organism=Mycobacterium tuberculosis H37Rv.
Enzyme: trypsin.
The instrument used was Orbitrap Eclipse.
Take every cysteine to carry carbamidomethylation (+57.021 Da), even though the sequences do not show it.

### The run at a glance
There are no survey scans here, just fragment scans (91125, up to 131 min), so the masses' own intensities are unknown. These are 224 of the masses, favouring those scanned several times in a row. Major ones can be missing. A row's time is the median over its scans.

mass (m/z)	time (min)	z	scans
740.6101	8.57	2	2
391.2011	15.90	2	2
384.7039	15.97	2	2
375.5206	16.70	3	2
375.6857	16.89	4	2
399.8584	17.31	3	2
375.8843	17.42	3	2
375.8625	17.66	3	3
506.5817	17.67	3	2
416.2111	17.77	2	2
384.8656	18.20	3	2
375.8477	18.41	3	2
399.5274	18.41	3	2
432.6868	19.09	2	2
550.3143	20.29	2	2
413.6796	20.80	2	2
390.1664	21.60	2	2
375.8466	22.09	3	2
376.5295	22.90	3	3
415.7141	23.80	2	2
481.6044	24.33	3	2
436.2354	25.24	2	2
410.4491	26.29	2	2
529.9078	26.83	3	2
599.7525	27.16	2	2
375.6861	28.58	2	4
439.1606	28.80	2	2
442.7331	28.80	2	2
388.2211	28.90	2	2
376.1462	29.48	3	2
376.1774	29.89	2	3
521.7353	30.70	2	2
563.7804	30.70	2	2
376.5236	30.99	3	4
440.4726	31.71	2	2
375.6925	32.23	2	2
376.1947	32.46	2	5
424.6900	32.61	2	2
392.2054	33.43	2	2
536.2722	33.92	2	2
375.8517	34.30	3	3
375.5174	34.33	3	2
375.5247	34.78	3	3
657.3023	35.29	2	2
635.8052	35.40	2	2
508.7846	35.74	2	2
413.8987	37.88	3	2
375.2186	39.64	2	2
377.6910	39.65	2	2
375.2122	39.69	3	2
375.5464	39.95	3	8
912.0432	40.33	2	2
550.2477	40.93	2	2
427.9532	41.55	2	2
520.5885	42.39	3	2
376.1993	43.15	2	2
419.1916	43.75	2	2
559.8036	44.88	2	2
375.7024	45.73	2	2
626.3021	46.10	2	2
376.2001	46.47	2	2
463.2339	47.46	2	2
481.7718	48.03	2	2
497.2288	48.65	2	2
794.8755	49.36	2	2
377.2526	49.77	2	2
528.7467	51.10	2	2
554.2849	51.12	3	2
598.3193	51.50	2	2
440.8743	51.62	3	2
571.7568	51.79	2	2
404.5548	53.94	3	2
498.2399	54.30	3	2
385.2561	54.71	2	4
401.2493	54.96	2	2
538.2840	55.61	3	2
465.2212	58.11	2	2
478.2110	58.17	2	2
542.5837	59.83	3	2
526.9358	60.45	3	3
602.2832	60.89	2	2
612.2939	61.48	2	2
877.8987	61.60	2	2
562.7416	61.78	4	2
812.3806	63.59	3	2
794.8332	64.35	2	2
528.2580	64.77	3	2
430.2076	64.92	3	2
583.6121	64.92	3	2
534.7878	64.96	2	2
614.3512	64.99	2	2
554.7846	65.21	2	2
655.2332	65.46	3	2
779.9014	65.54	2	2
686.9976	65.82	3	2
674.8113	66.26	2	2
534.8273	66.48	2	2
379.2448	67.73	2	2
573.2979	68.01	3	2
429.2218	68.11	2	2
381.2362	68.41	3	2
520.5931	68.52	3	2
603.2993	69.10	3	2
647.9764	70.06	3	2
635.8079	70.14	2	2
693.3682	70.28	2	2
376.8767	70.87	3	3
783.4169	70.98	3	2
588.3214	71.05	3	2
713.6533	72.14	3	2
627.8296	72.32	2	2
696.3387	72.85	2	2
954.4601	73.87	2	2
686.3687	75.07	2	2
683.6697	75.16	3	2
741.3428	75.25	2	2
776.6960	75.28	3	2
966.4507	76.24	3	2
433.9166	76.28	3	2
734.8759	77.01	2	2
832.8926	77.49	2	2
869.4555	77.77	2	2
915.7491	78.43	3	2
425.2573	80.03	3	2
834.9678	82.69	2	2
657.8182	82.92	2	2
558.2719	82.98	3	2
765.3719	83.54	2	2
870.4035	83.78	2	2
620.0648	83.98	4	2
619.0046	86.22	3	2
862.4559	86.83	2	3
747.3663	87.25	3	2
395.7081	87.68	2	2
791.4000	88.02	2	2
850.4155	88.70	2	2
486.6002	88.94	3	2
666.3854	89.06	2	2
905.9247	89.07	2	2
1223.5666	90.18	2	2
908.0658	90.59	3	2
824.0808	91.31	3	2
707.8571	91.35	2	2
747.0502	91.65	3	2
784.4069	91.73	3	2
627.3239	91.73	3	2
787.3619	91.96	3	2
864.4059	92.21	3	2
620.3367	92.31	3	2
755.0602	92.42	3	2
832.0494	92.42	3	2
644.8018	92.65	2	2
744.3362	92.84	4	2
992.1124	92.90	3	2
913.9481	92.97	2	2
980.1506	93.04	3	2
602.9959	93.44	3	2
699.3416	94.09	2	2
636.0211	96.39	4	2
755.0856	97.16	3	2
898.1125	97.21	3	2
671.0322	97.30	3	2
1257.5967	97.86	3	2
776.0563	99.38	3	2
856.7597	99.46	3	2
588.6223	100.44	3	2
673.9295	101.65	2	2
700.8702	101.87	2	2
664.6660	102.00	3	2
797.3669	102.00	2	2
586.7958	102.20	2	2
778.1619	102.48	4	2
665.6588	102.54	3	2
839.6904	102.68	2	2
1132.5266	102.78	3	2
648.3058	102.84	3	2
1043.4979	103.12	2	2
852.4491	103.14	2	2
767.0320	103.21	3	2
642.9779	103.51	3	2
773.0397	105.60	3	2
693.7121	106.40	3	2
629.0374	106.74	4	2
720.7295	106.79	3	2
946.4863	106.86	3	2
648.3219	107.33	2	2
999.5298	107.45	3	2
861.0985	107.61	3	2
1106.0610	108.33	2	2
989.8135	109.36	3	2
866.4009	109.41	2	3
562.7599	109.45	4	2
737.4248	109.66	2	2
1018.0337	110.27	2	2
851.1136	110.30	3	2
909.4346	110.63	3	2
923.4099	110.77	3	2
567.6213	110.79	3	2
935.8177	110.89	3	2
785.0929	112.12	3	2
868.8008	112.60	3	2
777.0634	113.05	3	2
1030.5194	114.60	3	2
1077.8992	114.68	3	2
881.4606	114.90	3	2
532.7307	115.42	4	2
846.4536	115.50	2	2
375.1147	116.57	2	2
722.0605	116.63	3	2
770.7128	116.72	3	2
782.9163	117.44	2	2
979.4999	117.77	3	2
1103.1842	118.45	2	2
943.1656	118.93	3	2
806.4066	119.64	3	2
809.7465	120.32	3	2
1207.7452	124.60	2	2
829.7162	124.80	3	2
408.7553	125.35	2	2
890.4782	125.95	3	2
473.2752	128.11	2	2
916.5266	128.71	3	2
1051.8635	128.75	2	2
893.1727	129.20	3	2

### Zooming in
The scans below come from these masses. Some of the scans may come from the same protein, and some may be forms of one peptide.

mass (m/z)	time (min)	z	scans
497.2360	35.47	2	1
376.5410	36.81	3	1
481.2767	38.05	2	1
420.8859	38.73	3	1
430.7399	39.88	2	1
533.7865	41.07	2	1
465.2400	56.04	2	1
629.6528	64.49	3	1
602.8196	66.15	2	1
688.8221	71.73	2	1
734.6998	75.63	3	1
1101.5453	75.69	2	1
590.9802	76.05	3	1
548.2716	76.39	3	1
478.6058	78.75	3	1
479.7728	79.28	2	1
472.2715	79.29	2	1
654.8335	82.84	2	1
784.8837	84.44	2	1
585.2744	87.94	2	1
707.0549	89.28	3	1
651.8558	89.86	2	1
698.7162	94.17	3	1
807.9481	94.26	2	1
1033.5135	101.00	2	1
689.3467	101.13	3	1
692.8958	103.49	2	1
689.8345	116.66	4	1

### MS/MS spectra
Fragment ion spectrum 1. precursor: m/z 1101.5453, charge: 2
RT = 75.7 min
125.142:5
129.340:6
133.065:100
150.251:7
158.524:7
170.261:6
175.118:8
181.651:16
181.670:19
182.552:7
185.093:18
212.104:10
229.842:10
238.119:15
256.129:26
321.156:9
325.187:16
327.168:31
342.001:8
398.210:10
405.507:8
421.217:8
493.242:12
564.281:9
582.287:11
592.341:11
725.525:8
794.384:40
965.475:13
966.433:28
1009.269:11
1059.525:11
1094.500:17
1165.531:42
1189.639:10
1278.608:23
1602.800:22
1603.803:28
Matched peaks: y1 +R (175.118); y7 (794.384); y9 +GD (966.433); y10 +Q (1094.500); y11 +A (1165.531); y12 +L (1278.608); y15 +PNI (1602.800); b2-18 (185.093); b3-18 (256.129); b7-18 (582.287); internal PNI (325.187); internal APSA (327.168); y15+i (1603.803)
Sequences that fit:
1. TTAPSAAPNILAQGDGTSITCR, probability 0.90
From: Siderophore export accessory protein MmpS5 (mmpS5, P9WJS7)

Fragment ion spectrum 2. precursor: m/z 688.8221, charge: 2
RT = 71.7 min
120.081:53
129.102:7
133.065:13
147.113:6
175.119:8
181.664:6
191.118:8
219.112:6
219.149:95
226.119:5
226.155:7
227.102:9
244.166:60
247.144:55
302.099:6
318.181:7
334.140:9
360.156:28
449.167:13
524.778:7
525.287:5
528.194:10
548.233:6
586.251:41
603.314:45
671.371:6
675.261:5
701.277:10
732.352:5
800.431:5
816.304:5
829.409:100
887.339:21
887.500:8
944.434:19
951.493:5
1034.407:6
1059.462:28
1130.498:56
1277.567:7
Matched peaks: y1 +K (147.113); y2 +P (244.166); y5 +PFD (603.314); y6 +E (732.352); y7 +P (829.409); y8 +D (944.434); y9 +D (1059.462); y10 +A (1130.498); y11 +F (1277.567); b2 +VF (247.144); b3 +A (318.181); b5 +DD (548.233); y1-18 (129.102); y2-18 (226.155); a2 (219.149); internal FA-28 (191.118); internal FA (219.112); internal PE (227.102); internal ADD (302.099); internal FAD (334.140); internal PFD (360.156); internal FADD (449.167); internal PEPFD (586.251); imm F (120.081)
Sequences that fit:
1. VFADDPEPFDPK, probability 0.99
From: Siderophore export accessory protein MmpS5 (mmpS5, P9WJS7)

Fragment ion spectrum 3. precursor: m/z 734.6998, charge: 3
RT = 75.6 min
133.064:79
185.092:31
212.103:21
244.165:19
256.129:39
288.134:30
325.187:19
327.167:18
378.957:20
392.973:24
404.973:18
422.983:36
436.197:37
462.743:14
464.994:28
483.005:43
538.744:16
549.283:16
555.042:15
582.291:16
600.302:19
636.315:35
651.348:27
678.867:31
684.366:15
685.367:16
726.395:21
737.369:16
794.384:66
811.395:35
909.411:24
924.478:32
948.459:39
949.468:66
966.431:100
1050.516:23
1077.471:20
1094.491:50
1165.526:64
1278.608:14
The same neutral mass as scan 1, in a different charge state and at about the same time. Shared peaks include scan 1's y7, y9, y10, y11 and y12.
Matched peaks: y3 +TCR (436.197); y4 +I (549.283); y5 +S (636.315); y7 +GT (794.384); y8 +D (909.411); y9 +G (966.431); y10 +Q (1094.491); y11 +A (1165.526); y12 +L (1278.608); b7 (600.302); b9 +PN (811.395); b10 +I (924.478); y10-17 (1077.471); y10-18^2 (538.744); b2-18 (185.092); b3-18 (256.129); b7-18 (582.291); internal PN (212.103); internal PNI (325.187); internal APSA (327.167)
Sequences that fit:
1. TTAPSAAPNILAQGDGTSITCR, probability 0.99
From: Siderophore export accessory protein MmpS5 (mmpS5, P9WJS7)

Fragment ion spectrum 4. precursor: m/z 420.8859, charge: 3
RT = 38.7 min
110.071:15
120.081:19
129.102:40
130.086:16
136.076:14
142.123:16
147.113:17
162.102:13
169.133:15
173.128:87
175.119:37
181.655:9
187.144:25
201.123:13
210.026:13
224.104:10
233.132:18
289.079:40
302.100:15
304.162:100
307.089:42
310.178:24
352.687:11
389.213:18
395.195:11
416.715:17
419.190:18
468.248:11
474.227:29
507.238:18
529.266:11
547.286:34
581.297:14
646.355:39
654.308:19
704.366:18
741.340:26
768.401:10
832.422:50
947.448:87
Matched peaks: y1 +R (175.119); y2 +E (304.162); y3 +D (419.190); y4 +K (547.286); y5 +V (646.355); y7 +GE (832.422); y7^2 (416.715); y8 +D (947.448); y8^2 (474.227); b5-18 (468.248); a2 (187.144); internal TV-28 (173.128); internal TV (201.123); internal DGE (302.100)
Sequences that fit:
1. ITVDGEVKDER, probability 0.99
From: Siderophore export accessory protein MmpS5 (mmpS5, P9WJS7)

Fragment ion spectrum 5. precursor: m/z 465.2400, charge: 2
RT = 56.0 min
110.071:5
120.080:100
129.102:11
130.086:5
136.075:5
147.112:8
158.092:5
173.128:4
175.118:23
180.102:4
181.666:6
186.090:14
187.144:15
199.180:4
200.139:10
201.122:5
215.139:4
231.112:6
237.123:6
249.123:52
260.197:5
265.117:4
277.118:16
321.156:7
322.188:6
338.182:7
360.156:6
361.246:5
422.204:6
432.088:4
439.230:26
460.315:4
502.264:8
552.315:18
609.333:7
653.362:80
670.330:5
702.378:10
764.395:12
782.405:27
Matched peaks: y1 +R (175.118); y2 +Y (338.182); y3 +T (439.230); y4 +I (552.315); y5 +T (653.362); y6 +E (782.405); b2 +FE (277.118); y1-17 (158.092); y2-17 (321.156); y3-17 (422.204); y6-18 (764.395); b3-18 (360.156); a2 (249.123); internal TI-28 (187.144); internal TI (215.139); internal TY-28 (237.123); internal TY (265.117); imm F (120.080); imm Y (136.075)
Sequences that fit:
1. FETITYR, probability 0.99
From: Carboxylic acid reductase (car, Q50631)

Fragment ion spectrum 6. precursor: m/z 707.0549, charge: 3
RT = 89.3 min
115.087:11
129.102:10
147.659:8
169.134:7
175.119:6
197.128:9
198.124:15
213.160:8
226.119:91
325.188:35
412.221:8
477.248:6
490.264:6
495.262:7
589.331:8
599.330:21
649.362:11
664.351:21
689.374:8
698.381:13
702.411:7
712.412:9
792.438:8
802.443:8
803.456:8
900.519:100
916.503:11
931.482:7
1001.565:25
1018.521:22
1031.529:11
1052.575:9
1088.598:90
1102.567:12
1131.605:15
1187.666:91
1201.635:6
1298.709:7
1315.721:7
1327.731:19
Matched peaks: y1 +R (175.119); y7 (802.443); y8 +E (931.482); y9 +S (1018.521); y10 +I (1131.605); y12 +PV (1327.731); b6 (664.351); b7 +K (792.438); y6-17 (698.381)
Sequences that fit:
1. HGIENLKPVISESLQEVAR, probability 0.90
From: Carboxylic acid reductase (car, Q50631)

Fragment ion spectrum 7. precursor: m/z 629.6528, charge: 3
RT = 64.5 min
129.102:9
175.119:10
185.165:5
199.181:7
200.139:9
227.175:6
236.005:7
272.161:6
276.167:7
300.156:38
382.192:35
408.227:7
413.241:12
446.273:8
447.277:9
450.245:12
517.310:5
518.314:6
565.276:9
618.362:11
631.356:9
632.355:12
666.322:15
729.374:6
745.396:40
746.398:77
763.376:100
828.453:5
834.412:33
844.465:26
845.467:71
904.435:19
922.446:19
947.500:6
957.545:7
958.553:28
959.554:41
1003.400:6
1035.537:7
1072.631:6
Matched peaks: y1 +R (175.119); y3 +QF (450.245); y4 +D (565.276); y5 +T (666.322); y6 +P (763.376); y6^2 (382.192); y7 +A (834.412); y8 +I (947.500); b4-18 (408.227); b6-18 (618.362); b9-18 (922.446); b10-18 (1035.537); internal SIA (272.161)
Sequences that fit:
1. EPAKPICGSIAPTDQFR, probability 0.90
From: Carboxylic acid reductase (car, Q50631)
Likely interfering peptide: ADILVNNAGITR, charge 2, m/z 628.85; its peaks: y2 (276.167); b3 (300.156); b4 (413.241); y4 (446.273); y5 (517.310); y6 (631.356); y7 (745.396); y8 (844.465); y9 (957.545)

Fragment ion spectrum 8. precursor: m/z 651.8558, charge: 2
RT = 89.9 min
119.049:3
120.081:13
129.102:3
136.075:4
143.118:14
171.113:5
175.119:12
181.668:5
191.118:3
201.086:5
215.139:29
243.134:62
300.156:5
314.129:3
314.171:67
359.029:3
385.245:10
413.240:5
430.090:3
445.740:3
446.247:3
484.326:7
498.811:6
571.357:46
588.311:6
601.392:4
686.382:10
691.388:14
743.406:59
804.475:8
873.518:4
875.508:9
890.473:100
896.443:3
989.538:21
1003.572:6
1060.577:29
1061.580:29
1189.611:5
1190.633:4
Matched peaks: y1 +R (175.119); y4 +PLV (484.326); y5 +S (571.357); y6 +D (686.382); y7 +G (743.406); y8 +F (890.473); y8^2 (445.740); y9 +V (989.538); y10 +A (1060.577); y11 +E (1189.611); b2 +LE (243.134); b3 +A (314.171); b4 +V (413.240); a2 (215.139); a4 (385.245); internal AV-28 (143.118); internal AV (171.113); internal EA (201.086); internal EAV (300.156); imm F (120.081); y10+i (1061.580)
Sequences that fit:
1. LEAVFGDSPLVR, probability 0.99
From: Carboxylic acid reductase (car, Q50631)

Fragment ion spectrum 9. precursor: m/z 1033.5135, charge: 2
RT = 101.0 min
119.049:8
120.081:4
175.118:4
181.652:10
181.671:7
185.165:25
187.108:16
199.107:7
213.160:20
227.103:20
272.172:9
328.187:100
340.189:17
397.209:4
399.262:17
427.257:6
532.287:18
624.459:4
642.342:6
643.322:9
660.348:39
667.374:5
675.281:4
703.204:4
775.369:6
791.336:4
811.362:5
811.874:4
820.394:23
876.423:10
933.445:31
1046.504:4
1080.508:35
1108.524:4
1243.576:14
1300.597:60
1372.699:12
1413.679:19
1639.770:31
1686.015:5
Matched peaks: y1 +R (175.118); y2 +P (272.172); y4 +PY (532.287); y5 +Q (660.348); y6 +D (775.369); y7 +T (876.423); y8 +G (933.445); y9 +F (1080.508); y10 +Y (1243.576); y11 +G (1300.597); y12 +L (1413.679); y14 +PE (1639.770); y14^2 (820.394); b2 +LV (213.160); b3 +D (328.187); b4 +V (427.257); y5-17 (643.322); y14-17^2 (811.874); a2 (185.165); a4 (399.262); internal PE-28 (199.107); internal PE (227.103); internal PEL (340.189); internal PELG (397.209); imm F (120.081)
Sequences that fit:
1. LVDVPELGYFGTDQPYPR, probability 0.99
From: Carboxylic acid reductase (car, Q50631)

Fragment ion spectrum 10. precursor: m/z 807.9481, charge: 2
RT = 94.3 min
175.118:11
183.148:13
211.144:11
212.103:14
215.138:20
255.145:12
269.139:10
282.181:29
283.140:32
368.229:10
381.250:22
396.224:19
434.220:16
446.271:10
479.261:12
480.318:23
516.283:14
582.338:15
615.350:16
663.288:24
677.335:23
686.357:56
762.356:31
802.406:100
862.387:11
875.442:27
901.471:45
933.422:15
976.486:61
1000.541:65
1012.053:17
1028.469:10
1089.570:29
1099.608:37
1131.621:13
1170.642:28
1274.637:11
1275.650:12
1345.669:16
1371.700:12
Matched peaks: y1 +R (175.118); y4 +ALS (446.271); y8 (802.406); y9 +V (901.471); y10 +V (1000.541); y11 +V (1099.608); y12 +A (1170.642); b5 (516.283); b6 +V (615.350); internal PLA (282.181); internal PLAV (381.250); internal PLAVV (480.318)
Sequences that fit:
1. AYPLAVVVPSGDALSR, probability 0.90
From: Carboxylic acid reductase (car, Q50631)
Likely interfering peptide: ELPGGALTLVNDAGMR, charge 2, m/z 807.42; its peaks: y4 (434.220); y6 (663.288); y7 (762.356); y8 (875.442); y9 (976.486); y10 (1089.570); y14 (1371.700)

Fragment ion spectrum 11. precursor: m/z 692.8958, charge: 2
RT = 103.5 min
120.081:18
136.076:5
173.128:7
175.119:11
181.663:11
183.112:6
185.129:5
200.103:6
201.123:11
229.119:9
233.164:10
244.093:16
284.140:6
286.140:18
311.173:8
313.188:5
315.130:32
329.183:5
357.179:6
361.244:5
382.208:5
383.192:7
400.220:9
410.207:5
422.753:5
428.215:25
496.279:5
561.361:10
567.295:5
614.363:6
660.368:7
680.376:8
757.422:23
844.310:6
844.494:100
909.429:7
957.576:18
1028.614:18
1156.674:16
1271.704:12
Matched peaks: y3 +TLK (361.244); y5 +SL (561.361); y7 +PW (844.494); y7^2 (422.753); y8 +L (957.576); y9 +A (1028.614); y11 +GA (1156.674); y12 +D (1271.704); b2 +ID (229.119); b3 +G (286.140); b4 +A (357.179); b5 +A (428.215); b5-18 (410.207); a2 (201.123); a4 (329.183); a5 (400.220); internal AL (185.129); internal GAA (200.103); internal DGA (244.093); internal PW (284.140); internal GAAL (313.188); internal DGAA (315.130)
Sequences that fit:
1. IDGAALPWSLTLK, probability 0.99
From: Siderophore export accessory protein MmpS5 (mmpS5, P9WJS7)

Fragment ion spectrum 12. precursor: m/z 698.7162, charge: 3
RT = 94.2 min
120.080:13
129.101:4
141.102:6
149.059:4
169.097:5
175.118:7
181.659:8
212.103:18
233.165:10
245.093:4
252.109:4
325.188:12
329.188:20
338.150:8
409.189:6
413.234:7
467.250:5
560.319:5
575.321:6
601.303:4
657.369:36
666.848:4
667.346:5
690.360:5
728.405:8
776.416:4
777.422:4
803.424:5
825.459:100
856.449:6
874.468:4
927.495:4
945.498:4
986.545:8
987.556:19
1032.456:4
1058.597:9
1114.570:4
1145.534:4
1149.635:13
Matched peaks: y1 +R (175.118); y5 (560.319); y6 +P (657.369); y6^2 (329.188); y7 +A (728.405); y8 +P (825.459); y8^2 (413.234); y11 +PNL (1149.635); y11^2 (575.321); b8 (803.424); b9 +A (874.468); b10 +A (945.498); b6-18 (601.303); b9-18 (856.449); b10-18 (927.495); a2 (233.165); internal AP-28 (141.102); internal AP (169.097); internal PN (212.103); internal PNL (325.188); imm F (120.080)
Sequences that fit:
1. FIDAATLAAAPNLPAPSAQVR, probability 0.90
From: Carboxylic acid reductase (car, Q50631)

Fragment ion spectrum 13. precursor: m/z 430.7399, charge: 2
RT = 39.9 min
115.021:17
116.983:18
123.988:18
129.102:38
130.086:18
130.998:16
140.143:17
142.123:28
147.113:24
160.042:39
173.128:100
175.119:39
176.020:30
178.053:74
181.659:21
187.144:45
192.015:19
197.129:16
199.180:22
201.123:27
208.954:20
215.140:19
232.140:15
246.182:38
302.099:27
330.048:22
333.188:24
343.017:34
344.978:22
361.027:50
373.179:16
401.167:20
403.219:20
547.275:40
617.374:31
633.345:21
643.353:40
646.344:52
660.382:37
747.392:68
Compared with scan 4, the neutral mass is about 400.17 Da lighter. Moved by the same mass: that scan's y4 to 147.113 (y1 here), y5 to 246.182 (y2 here), y8 to 547.275 (y5 here).
Matched peaks: y1 +K (147.113); y2 +V (246.182); y5 +DGE (547.275); y6 +V (646.344); y7 +T (747.392); b2 +IT (215.140); y1-18 (129.102); y1-17 (130.086); b2-18 (197.129); a2 (187.144); internal DGE (302.099); internal VDGE (401.167)
Sequences that fit:
1. ITVDGEVK, probability 0.99
From: Siderophore export accessory protein MmpS5 (mmpS5, P9WJS7)

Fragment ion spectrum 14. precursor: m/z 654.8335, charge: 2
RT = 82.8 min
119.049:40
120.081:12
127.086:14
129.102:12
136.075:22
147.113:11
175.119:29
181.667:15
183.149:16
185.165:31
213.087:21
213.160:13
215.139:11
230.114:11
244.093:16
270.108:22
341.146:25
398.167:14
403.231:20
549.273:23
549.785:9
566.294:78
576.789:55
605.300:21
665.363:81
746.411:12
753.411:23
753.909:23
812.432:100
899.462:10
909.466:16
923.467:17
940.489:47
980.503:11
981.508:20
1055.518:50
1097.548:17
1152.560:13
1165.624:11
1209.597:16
Matched peaks: y1 +R (175.119); y3 +LD (403.231); y4 +Y (566.294); y5 +V (665.363); y6 +F (812.432); y7 +Q (940.489); y8 +D (1055.518); y9 +P (1152.560); y9^2 (576.789); y10 +G (1209.597); y10^2 (605.300); y4-17 (549.273); y7-17 (923.467); a2 (129.102); internal PD (213.087); internal DQ (244.093); internal GPD (270.108); internal PDQ (341.146); internal GPDQ (398.167); imm F (120.081); imm Y (136.075)
Sequences that fit:
1. VGPDQFVYLDR, probability 0.99
From: Carboxylic acid reductase (car, Q50631)

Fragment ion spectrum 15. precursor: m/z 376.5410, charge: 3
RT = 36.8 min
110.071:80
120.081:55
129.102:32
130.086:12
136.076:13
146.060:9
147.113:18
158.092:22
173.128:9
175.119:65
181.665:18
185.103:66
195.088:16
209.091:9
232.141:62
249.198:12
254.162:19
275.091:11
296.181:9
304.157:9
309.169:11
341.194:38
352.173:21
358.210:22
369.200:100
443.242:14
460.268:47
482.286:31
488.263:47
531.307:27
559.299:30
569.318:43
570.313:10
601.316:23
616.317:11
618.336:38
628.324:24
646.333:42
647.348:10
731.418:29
Matched peaks: y1 +R (175.119); y2 +G (232.141); y3 +H (369.200); y3^2 (185.103); y4 +I (482.286); y5 +S (569.318); b2 +RP (254.162); b3 +S (341.194); b4 +F (488.263); b5 +A (559.299); b6 +S (646.333); y1-17 (158.092); y3-17 (352.173); b6-18 (628.324); a4 (460.268); a5 (531.307); a6 (618.336); internal HG (195.088); imm H (110.071); imm F (120.081)
Sequences that fit:
1. RPSFASIHGR, probability 0.99
From: Carboxylic acid reductase (car, Q50631)

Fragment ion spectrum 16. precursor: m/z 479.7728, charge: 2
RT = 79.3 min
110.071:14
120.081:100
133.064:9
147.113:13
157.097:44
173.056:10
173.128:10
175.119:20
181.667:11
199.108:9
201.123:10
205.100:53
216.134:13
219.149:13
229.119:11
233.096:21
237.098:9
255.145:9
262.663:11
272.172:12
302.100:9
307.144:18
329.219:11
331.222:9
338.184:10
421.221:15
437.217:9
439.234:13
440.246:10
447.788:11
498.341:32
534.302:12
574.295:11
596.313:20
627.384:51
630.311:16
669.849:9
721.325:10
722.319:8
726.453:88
Matched peaks: y1 +R (175.119); y2 +P (272.172); y4 +LL (498.341); y5 +E (627.384); y6 +V (726.453); b2 +TM (233.096); b5 +VEL (574.295); y2-17 (255.145); a2 (205.100)
Sequences that fit:
1. TMVELLPR, probability 0.99
From: Carboxylic acid reductase (car, Q50631)

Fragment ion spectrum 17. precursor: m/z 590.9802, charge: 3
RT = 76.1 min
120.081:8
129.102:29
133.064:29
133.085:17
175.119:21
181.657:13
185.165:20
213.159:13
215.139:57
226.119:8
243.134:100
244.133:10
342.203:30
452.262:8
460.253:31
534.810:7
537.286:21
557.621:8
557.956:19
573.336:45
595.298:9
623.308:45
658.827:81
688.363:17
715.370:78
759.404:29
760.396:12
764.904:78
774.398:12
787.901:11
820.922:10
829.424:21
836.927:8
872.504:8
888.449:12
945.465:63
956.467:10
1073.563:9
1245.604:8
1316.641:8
Matched peaks: y1 +R (175.119); y4 +GLD (460.253); y5 +L (573.336); y6 +D (688.363); y7 +A (759.404); y8 +E (888.449); y9 +G (945.465); y10 +K (1073.563); y10^2 (537.286); y12 +GD (1245.604); y12^2 (623.308); y13 +A (1316.641); y13^2 (658.827); y14^2 +L (715.370); y15^2 +V (764.904); y16^2 +E (829.424); b2 +LE (243.134); b3 +V (342.203); a2 (215.139); internal VL-28 (185.165); internal VL (213.159)
Sequences that fit:
1. LEVLAGDKGEADLGLDR, probability 0.99
From: Carboxylic acid reductase (car, Q50631)

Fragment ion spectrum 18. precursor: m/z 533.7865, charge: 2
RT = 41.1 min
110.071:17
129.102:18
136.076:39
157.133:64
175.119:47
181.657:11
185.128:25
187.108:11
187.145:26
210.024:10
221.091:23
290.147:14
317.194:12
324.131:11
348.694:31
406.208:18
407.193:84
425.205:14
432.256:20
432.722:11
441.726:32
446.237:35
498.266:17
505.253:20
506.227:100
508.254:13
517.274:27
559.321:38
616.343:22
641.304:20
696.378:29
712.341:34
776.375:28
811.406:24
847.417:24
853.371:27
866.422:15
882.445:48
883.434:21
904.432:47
Matched peaks: y1 +R (175.119); y3 +AA (317.194); y4 +E (446.237); y5 +I (559.321); y6 +H (696.378); y6^2 (348.694); y7 +D (811.406); y7^2 (406.208); y8 +A (882.445); y8^2 (441.726); y9^2 +L (498.266); b2 +AL (185.128); b5 +ADH (508.254); y8-18^2 (432.722); a2 (157.133); internal ADH (324.131); imm H (110.071)
Sequences that fit:
1. ALADHIEAAR, probability 0.99
From: Carboxylic acid reductase (car, Q50631)
Likely interfering peptide: YGACVNVER, charge 2, m/z 534.25; its peaks: b2 (221.091); y4 (517.274); y5 (616.343); y6 (776.375); y7 (847.417); y8 (904.432)

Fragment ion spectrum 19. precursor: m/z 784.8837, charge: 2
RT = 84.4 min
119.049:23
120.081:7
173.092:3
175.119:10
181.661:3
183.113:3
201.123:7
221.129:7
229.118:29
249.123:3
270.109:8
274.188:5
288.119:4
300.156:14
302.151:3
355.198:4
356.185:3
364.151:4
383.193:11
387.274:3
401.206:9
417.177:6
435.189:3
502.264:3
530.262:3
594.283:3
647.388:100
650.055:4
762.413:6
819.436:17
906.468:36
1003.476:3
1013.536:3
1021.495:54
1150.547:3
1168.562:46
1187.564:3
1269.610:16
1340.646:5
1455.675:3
Matched peaks: y1 +R (175.119); y2 +V (274.188); y3 +L (387.274); y5 +PY (647.388); y6 +D (762.413); y7 +G (819.436); y8 +S (906.468); y9 +D (1021.495); y10 +F (1168.562); y11 +T (1269.610); y12 +A (1340.646); y13 +D (1455.675); b2 +LD (229.118); b3 +A (300.156); b4 +T (401.206); y9-18 (1003.476); y10-18 (1150.547); b4-18 (383.193); b5-18 (530.262); a2 (201.123); internal AT (173.092); internal TF-28 (221.129); internal TF (249.123); internal GDP (270.109); internal DAT (288.119); internal TFD (364.151); internal DATF (435.189); imm F (120.081)
Sequences that fit:
1. LDATFDSGDPYLVR, probability 0.99
From: Carboxylic acid reductase (car, Q50631)

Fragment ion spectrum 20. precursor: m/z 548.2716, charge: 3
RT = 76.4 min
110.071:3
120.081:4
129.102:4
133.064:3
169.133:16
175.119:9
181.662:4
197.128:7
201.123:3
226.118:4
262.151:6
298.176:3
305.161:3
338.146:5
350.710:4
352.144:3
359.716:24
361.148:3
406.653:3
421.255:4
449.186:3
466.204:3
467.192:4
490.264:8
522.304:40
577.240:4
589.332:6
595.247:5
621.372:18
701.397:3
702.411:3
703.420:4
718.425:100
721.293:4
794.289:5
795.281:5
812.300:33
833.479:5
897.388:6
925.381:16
Matched peaks: y1 +R (175.119); y3 +VF (421.255); y4 +T (522.304); y5 +V (621.372); y6 +P (718.425); y6^2 (359.716); b3 +EAH (338.146); b4 +E (467.192); b5 +Q (595.247); b7 +CG (812.300); b7^2 (406.653); b8 +L (925.381); y2-17 (305.161); y6-17 (701.397); y6-18^2 (350.710); b5-18 (577.240); b7-18 (794.289); b7-17 (795.281); a8 (897.388); internal PV-28 (169.133); internal PV (197.128); internal VT (201.123); internal PVT (298.176); internal AHEQ (466.204); imm H (110.071); imm F (120.081)
Sequences that fit:
1. EAHEQCGLPVTVFR, probability 0.99
From: Carboxylic acid reductase (car, Q50631)

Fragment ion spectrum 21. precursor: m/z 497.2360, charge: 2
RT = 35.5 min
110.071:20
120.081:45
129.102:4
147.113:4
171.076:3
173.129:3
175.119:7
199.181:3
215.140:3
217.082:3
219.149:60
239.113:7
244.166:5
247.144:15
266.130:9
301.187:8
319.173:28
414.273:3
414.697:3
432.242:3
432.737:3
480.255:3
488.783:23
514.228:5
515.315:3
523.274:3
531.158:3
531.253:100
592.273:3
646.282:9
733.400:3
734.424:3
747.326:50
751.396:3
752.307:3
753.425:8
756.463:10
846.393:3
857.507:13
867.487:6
Matched peaks: y1 +R (175.119); y3 +SG (319.173); y5 +PD (531.253); y5^2 (266.130); y6 +D (646.282); y7 +T (747.326); y8 +V (846.393); b2 +FV (247.144); y5-17 (514.228); y8-18^2 (414.697); a2 (219.149); internal TD (217.082); imm F (120.081)
Sequences that fit:
1. FVTDPDSGR, probability 0.99
From: Carboxylic acid reductase (car, Q50631)
Likely interfering peptide: HTLQTLGPK, charge 2, m/z 497.79; its peaks: y1 (147.113); b2 (239.113); y2 (244.166); y3 (301.187); y4 (414.273); b4 (480.255); y5 (515.315); y7 (756.463); y8 (857.507)

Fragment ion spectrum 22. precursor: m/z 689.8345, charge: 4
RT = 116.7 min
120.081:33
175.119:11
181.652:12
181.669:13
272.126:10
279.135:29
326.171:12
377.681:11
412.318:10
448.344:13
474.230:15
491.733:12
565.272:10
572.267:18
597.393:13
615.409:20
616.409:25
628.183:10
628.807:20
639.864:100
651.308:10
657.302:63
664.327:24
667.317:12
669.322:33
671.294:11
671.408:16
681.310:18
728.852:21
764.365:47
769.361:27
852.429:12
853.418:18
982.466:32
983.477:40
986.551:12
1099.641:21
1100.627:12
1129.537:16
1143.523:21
Matched peaks: y1 +R (175.119); y4 +SPD (474.230); y7 +GTH (769.361); y10 +CTL (1143.523); y10^2 (572.267); y11^2 +I (628.807); y12^2 +A (664.327); y13^2 +E (728.852); y14^2 +A (764.365); b6 (657.302); b7^2 +P (377.681); b8 +V (853.418); b9 +E (982.466); b9^2 (491.733); b10 +F (1129.537); b10^2 (565.272); internal AEA (272.126); internal PVE (326.171); imm F (120.081); b9+i (983.477)
Sequences that fit:
1. AHYDGLPVEFVAEAICTLGTHSPDR via the M+1 peak, probability 0.99
From: Carboxylic acid reductase (car, Q50631)

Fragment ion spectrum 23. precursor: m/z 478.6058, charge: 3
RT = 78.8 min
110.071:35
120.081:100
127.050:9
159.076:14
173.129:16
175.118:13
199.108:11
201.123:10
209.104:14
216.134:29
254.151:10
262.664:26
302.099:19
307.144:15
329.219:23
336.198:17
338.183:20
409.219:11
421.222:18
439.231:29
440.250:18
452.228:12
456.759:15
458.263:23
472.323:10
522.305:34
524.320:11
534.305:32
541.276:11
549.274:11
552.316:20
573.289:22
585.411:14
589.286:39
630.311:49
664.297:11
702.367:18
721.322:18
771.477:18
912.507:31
Matched peaks: y1 +R (175.118); y2 +Y (338.183); y3 +N (452.228); y4 +H (589.286); y5 +L (702.367); y7 +PL (912.507); y7^2 (456.759); b2 +HA (209.104); b4 +SL (409.219); b5 +L (522.305); imm H (110.071)
Sequences that fit:
1. HASLLPLLHNYR, probability 0.99
From: Carboxylic acid reductase (car, Q50631)

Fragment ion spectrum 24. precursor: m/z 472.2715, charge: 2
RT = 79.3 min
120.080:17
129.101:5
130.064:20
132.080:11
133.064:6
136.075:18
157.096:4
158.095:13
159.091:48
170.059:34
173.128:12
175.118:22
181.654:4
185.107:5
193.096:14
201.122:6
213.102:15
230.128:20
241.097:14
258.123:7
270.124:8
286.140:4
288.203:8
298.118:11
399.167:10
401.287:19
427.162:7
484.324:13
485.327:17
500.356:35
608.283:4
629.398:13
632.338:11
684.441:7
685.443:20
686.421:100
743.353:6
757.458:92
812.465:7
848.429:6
Matched peaks: y1 +R (175.118); y2 +L (288.203); y3 +L (401.287); y4 +V (500.356); y5 +E (629.398); y6 +G (686.421); y7 +A (757.458); b2 +WA (258.123); y1-17 (158.095); a2 (230.128); internal GEV (286.140); imm W (159.091)
Sequences that fit:
1. WAGEVLLR, probability 0.99
From: Carboxylic acid reductase (car, Q50631) (or a close relative)

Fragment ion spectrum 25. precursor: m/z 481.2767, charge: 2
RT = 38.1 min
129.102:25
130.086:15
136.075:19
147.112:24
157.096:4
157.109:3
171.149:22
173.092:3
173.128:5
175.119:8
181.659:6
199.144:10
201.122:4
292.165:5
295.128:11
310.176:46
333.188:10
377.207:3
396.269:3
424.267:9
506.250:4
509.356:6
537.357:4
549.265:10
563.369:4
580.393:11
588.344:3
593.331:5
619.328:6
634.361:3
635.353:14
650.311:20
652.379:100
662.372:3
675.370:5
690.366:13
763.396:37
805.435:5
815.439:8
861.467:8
Matched peaks: y1 +K (147.112); y2 +Y (310.176); y7 (805.435); b4 (424.267); b5 +I (537.357); b6 +D (652.379); b7 +Y (815.439); y1-18 (129.102); y1-17 (130.086); y2-18 (292.165); b6-18 (634.361); b6-17 (635.353); a4 (396.269); a5 (509.356); imm Y (136.075)
Sequences that fit:
1. RPAVIDYK, probability 0.99
From: Carboxylic acid reductase (car, Q50631)

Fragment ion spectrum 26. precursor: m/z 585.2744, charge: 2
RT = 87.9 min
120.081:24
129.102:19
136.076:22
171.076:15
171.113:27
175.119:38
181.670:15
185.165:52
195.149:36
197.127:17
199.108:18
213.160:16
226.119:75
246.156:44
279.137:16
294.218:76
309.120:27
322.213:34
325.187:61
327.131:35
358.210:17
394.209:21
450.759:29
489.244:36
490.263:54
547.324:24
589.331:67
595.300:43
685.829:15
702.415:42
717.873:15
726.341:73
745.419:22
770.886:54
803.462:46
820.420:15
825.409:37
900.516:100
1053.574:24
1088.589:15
Matched peaks: y1 +R (175.119); y4 +SFW (595.300); y5 +M (726.341); y6 +V (825.409); b3-18 (327.131); imm F (120.081)
Sequences that fit:
1. ESQVMSFWR, probability 0.99
From: Carboxylic acid reductase (car, Q50631)

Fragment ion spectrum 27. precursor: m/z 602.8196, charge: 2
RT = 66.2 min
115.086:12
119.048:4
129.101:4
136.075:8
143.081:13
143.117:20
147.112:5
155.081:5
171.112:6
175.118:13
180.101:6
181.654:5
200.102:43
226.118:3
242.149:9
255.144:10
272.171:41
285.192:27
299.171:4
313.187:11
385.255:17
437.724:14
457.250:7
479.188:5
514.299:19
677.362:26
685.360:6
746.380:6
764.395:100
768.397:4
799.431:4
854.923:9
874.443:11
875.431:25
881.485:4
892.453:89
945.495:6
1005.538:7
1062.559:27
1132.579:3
Matched peaks: y1 +R (175.118); y2 +P (272.171); y3 +I (385.255); y4 +E (514.299); y5 +Y (677.362); y6 +S (764.395); y7 +Q (892.453); y8 +L (1005.538); y9 +G (1062.559); b2 +AA (143.081); b3 +G (200.102); b4 +L (313.187); y2-17 (255.144); y6-18 (746.380); y7-18 (874.443); y7-17 (875.431); y7-18^2 (437.724); a2 (115.086); a4 (285.192); internal GL-28 (143.117); internal GL (171.112); internal LQ (242.149); internal GLQ (299.171); imm Y (136.075)
Sequences that fit:
1. AAGLQSYEIPR, probability 0.99
From: Carboxylic acid reductase (car, Q50631)

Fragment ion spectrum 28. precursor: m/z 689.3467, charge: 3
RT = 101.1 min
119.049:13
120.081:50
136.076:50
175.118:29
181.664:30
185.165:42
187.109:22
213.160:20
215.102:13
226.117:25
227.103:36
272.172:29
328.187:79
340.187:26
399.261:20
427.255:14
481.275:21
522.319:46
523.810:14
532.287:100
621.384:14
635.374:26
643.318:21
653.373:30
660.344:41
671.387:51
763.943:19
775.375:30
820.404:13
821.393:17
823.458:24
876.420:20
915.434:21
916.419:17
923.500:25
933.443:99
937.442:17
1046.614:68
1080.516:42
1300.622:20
Same neutral mass as scan 9, at another charge and at about the same time. Recurring here: that scan's y1, y2, y4, y5, y6, y7, y8 and y9.
Matched peaks: y1 +R (175.118); y2 +P (272.172); y4 +PY (532.287); y5 +Q (660.344); y6 +D (775.375); y7 +T (876.420); y8 +G (933.443); y9 +F (1080.516); b2 +LV (213.160); b3 +D (328.187); b4 +V (427.255); b8 (823.458); y5-17 (643.318); y8-18 (915.434); y8-17 (916.419); a2 (185.165); a4 (399.261); internal VD-28 (187.109); internal VD (215.102); internal QP (226.117); internal PE (227.103); internal PEL (340.187); imm F (120.081); imm Y (136.076)
Sequences that fit:
1. LVDVPELGYFGTDQPYPR, probability 0.99
From: Carboxylic acid reductase (car, Q50631)

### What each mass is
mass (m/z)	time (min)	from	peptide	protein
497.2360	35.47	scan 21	FVTDPDSGR	car
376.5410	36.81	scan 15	RPSFASIHGR	car
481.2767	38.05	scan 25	RPAVIDYK	car
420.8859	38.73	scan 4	ITVDGEVKDER	mmpS5
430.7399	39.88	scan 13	ITVDGEVK	mmpS5
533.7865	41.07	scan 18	ALADHIEAAR	car
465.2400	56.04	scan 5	FETITYR	car
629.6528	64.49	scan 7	EPAKPICGSIAPTDQFR	car
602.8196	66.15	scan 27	AAGLQSYEIPR	car
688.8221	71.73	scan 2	VFADDPEPFDPK	mmpS5
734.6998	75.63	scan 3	TTAPSAAPNILAQGDGTSITCR	mmpS5
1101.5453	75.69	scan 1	TTAPSAAPNILAQGDGTSITCR	mmpS5
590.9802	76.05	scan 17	LEVLAGDKGEADLGLDR	car
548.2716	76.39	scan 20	EAHEQCGLPVTVFR	car
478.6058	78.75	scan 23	HASLLPLLHNYR	car
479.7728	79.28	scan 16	TMVELLPR	car
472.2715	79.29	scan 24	WAGEVLLR	car (or a close relative)
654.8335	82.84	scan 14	VGPDQFVYLDR	car
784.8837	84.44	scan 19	LDATFDSGDPYLVR	car
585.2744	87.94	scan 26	ESQVMSFWR	car
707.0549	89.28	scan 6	HGIENLKPVISESLQEVAR	car
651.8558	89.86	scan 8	LEAVFGDSPLVR	car
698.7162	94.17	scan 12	FIDAATLAAAPNLPAPSAQVR	car
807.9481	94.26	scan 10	AYPLAVVVPSGDALSR	car
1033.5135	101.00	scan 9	LVDVPELGYFGTDQPYPR	car
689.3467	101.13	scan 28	LVDVPELGYFGTDQPYPR	car
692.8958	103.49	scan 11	IDGAALPWSLTLK	mmpS5
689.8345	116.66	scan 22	AHYDGLPVEFVAEAICTLGTHSPDR via the M+1 peak	car

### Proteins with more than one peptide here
- Scans 1, 2, 3, 4, 11 and 13: 5 peptides of Siderophore export accessory protein MmpS5 (mmpS5, P9WJS7). These scans cover residues 43-54 and 81-126 of its 142 residues.
- Scans 5, 6, 7, 8, 9, 10, 12, 14, 15, 16, 17, 18, 19, 20, 21, 22, 23, 24, 25, 26, 27 and 28: 21 peptides of Carboxylic acid reductase (car, Q50631). These scans cover residues 66-89, 259-267, 425-450, 490-500, 518-529, 540-585, 711-720, 725-734, 749-769, 815-828, 838-854, 951-972, 1021-1045 and 1105-1133 of its 1168 residues. 1 of the peptides could also come from a close relative.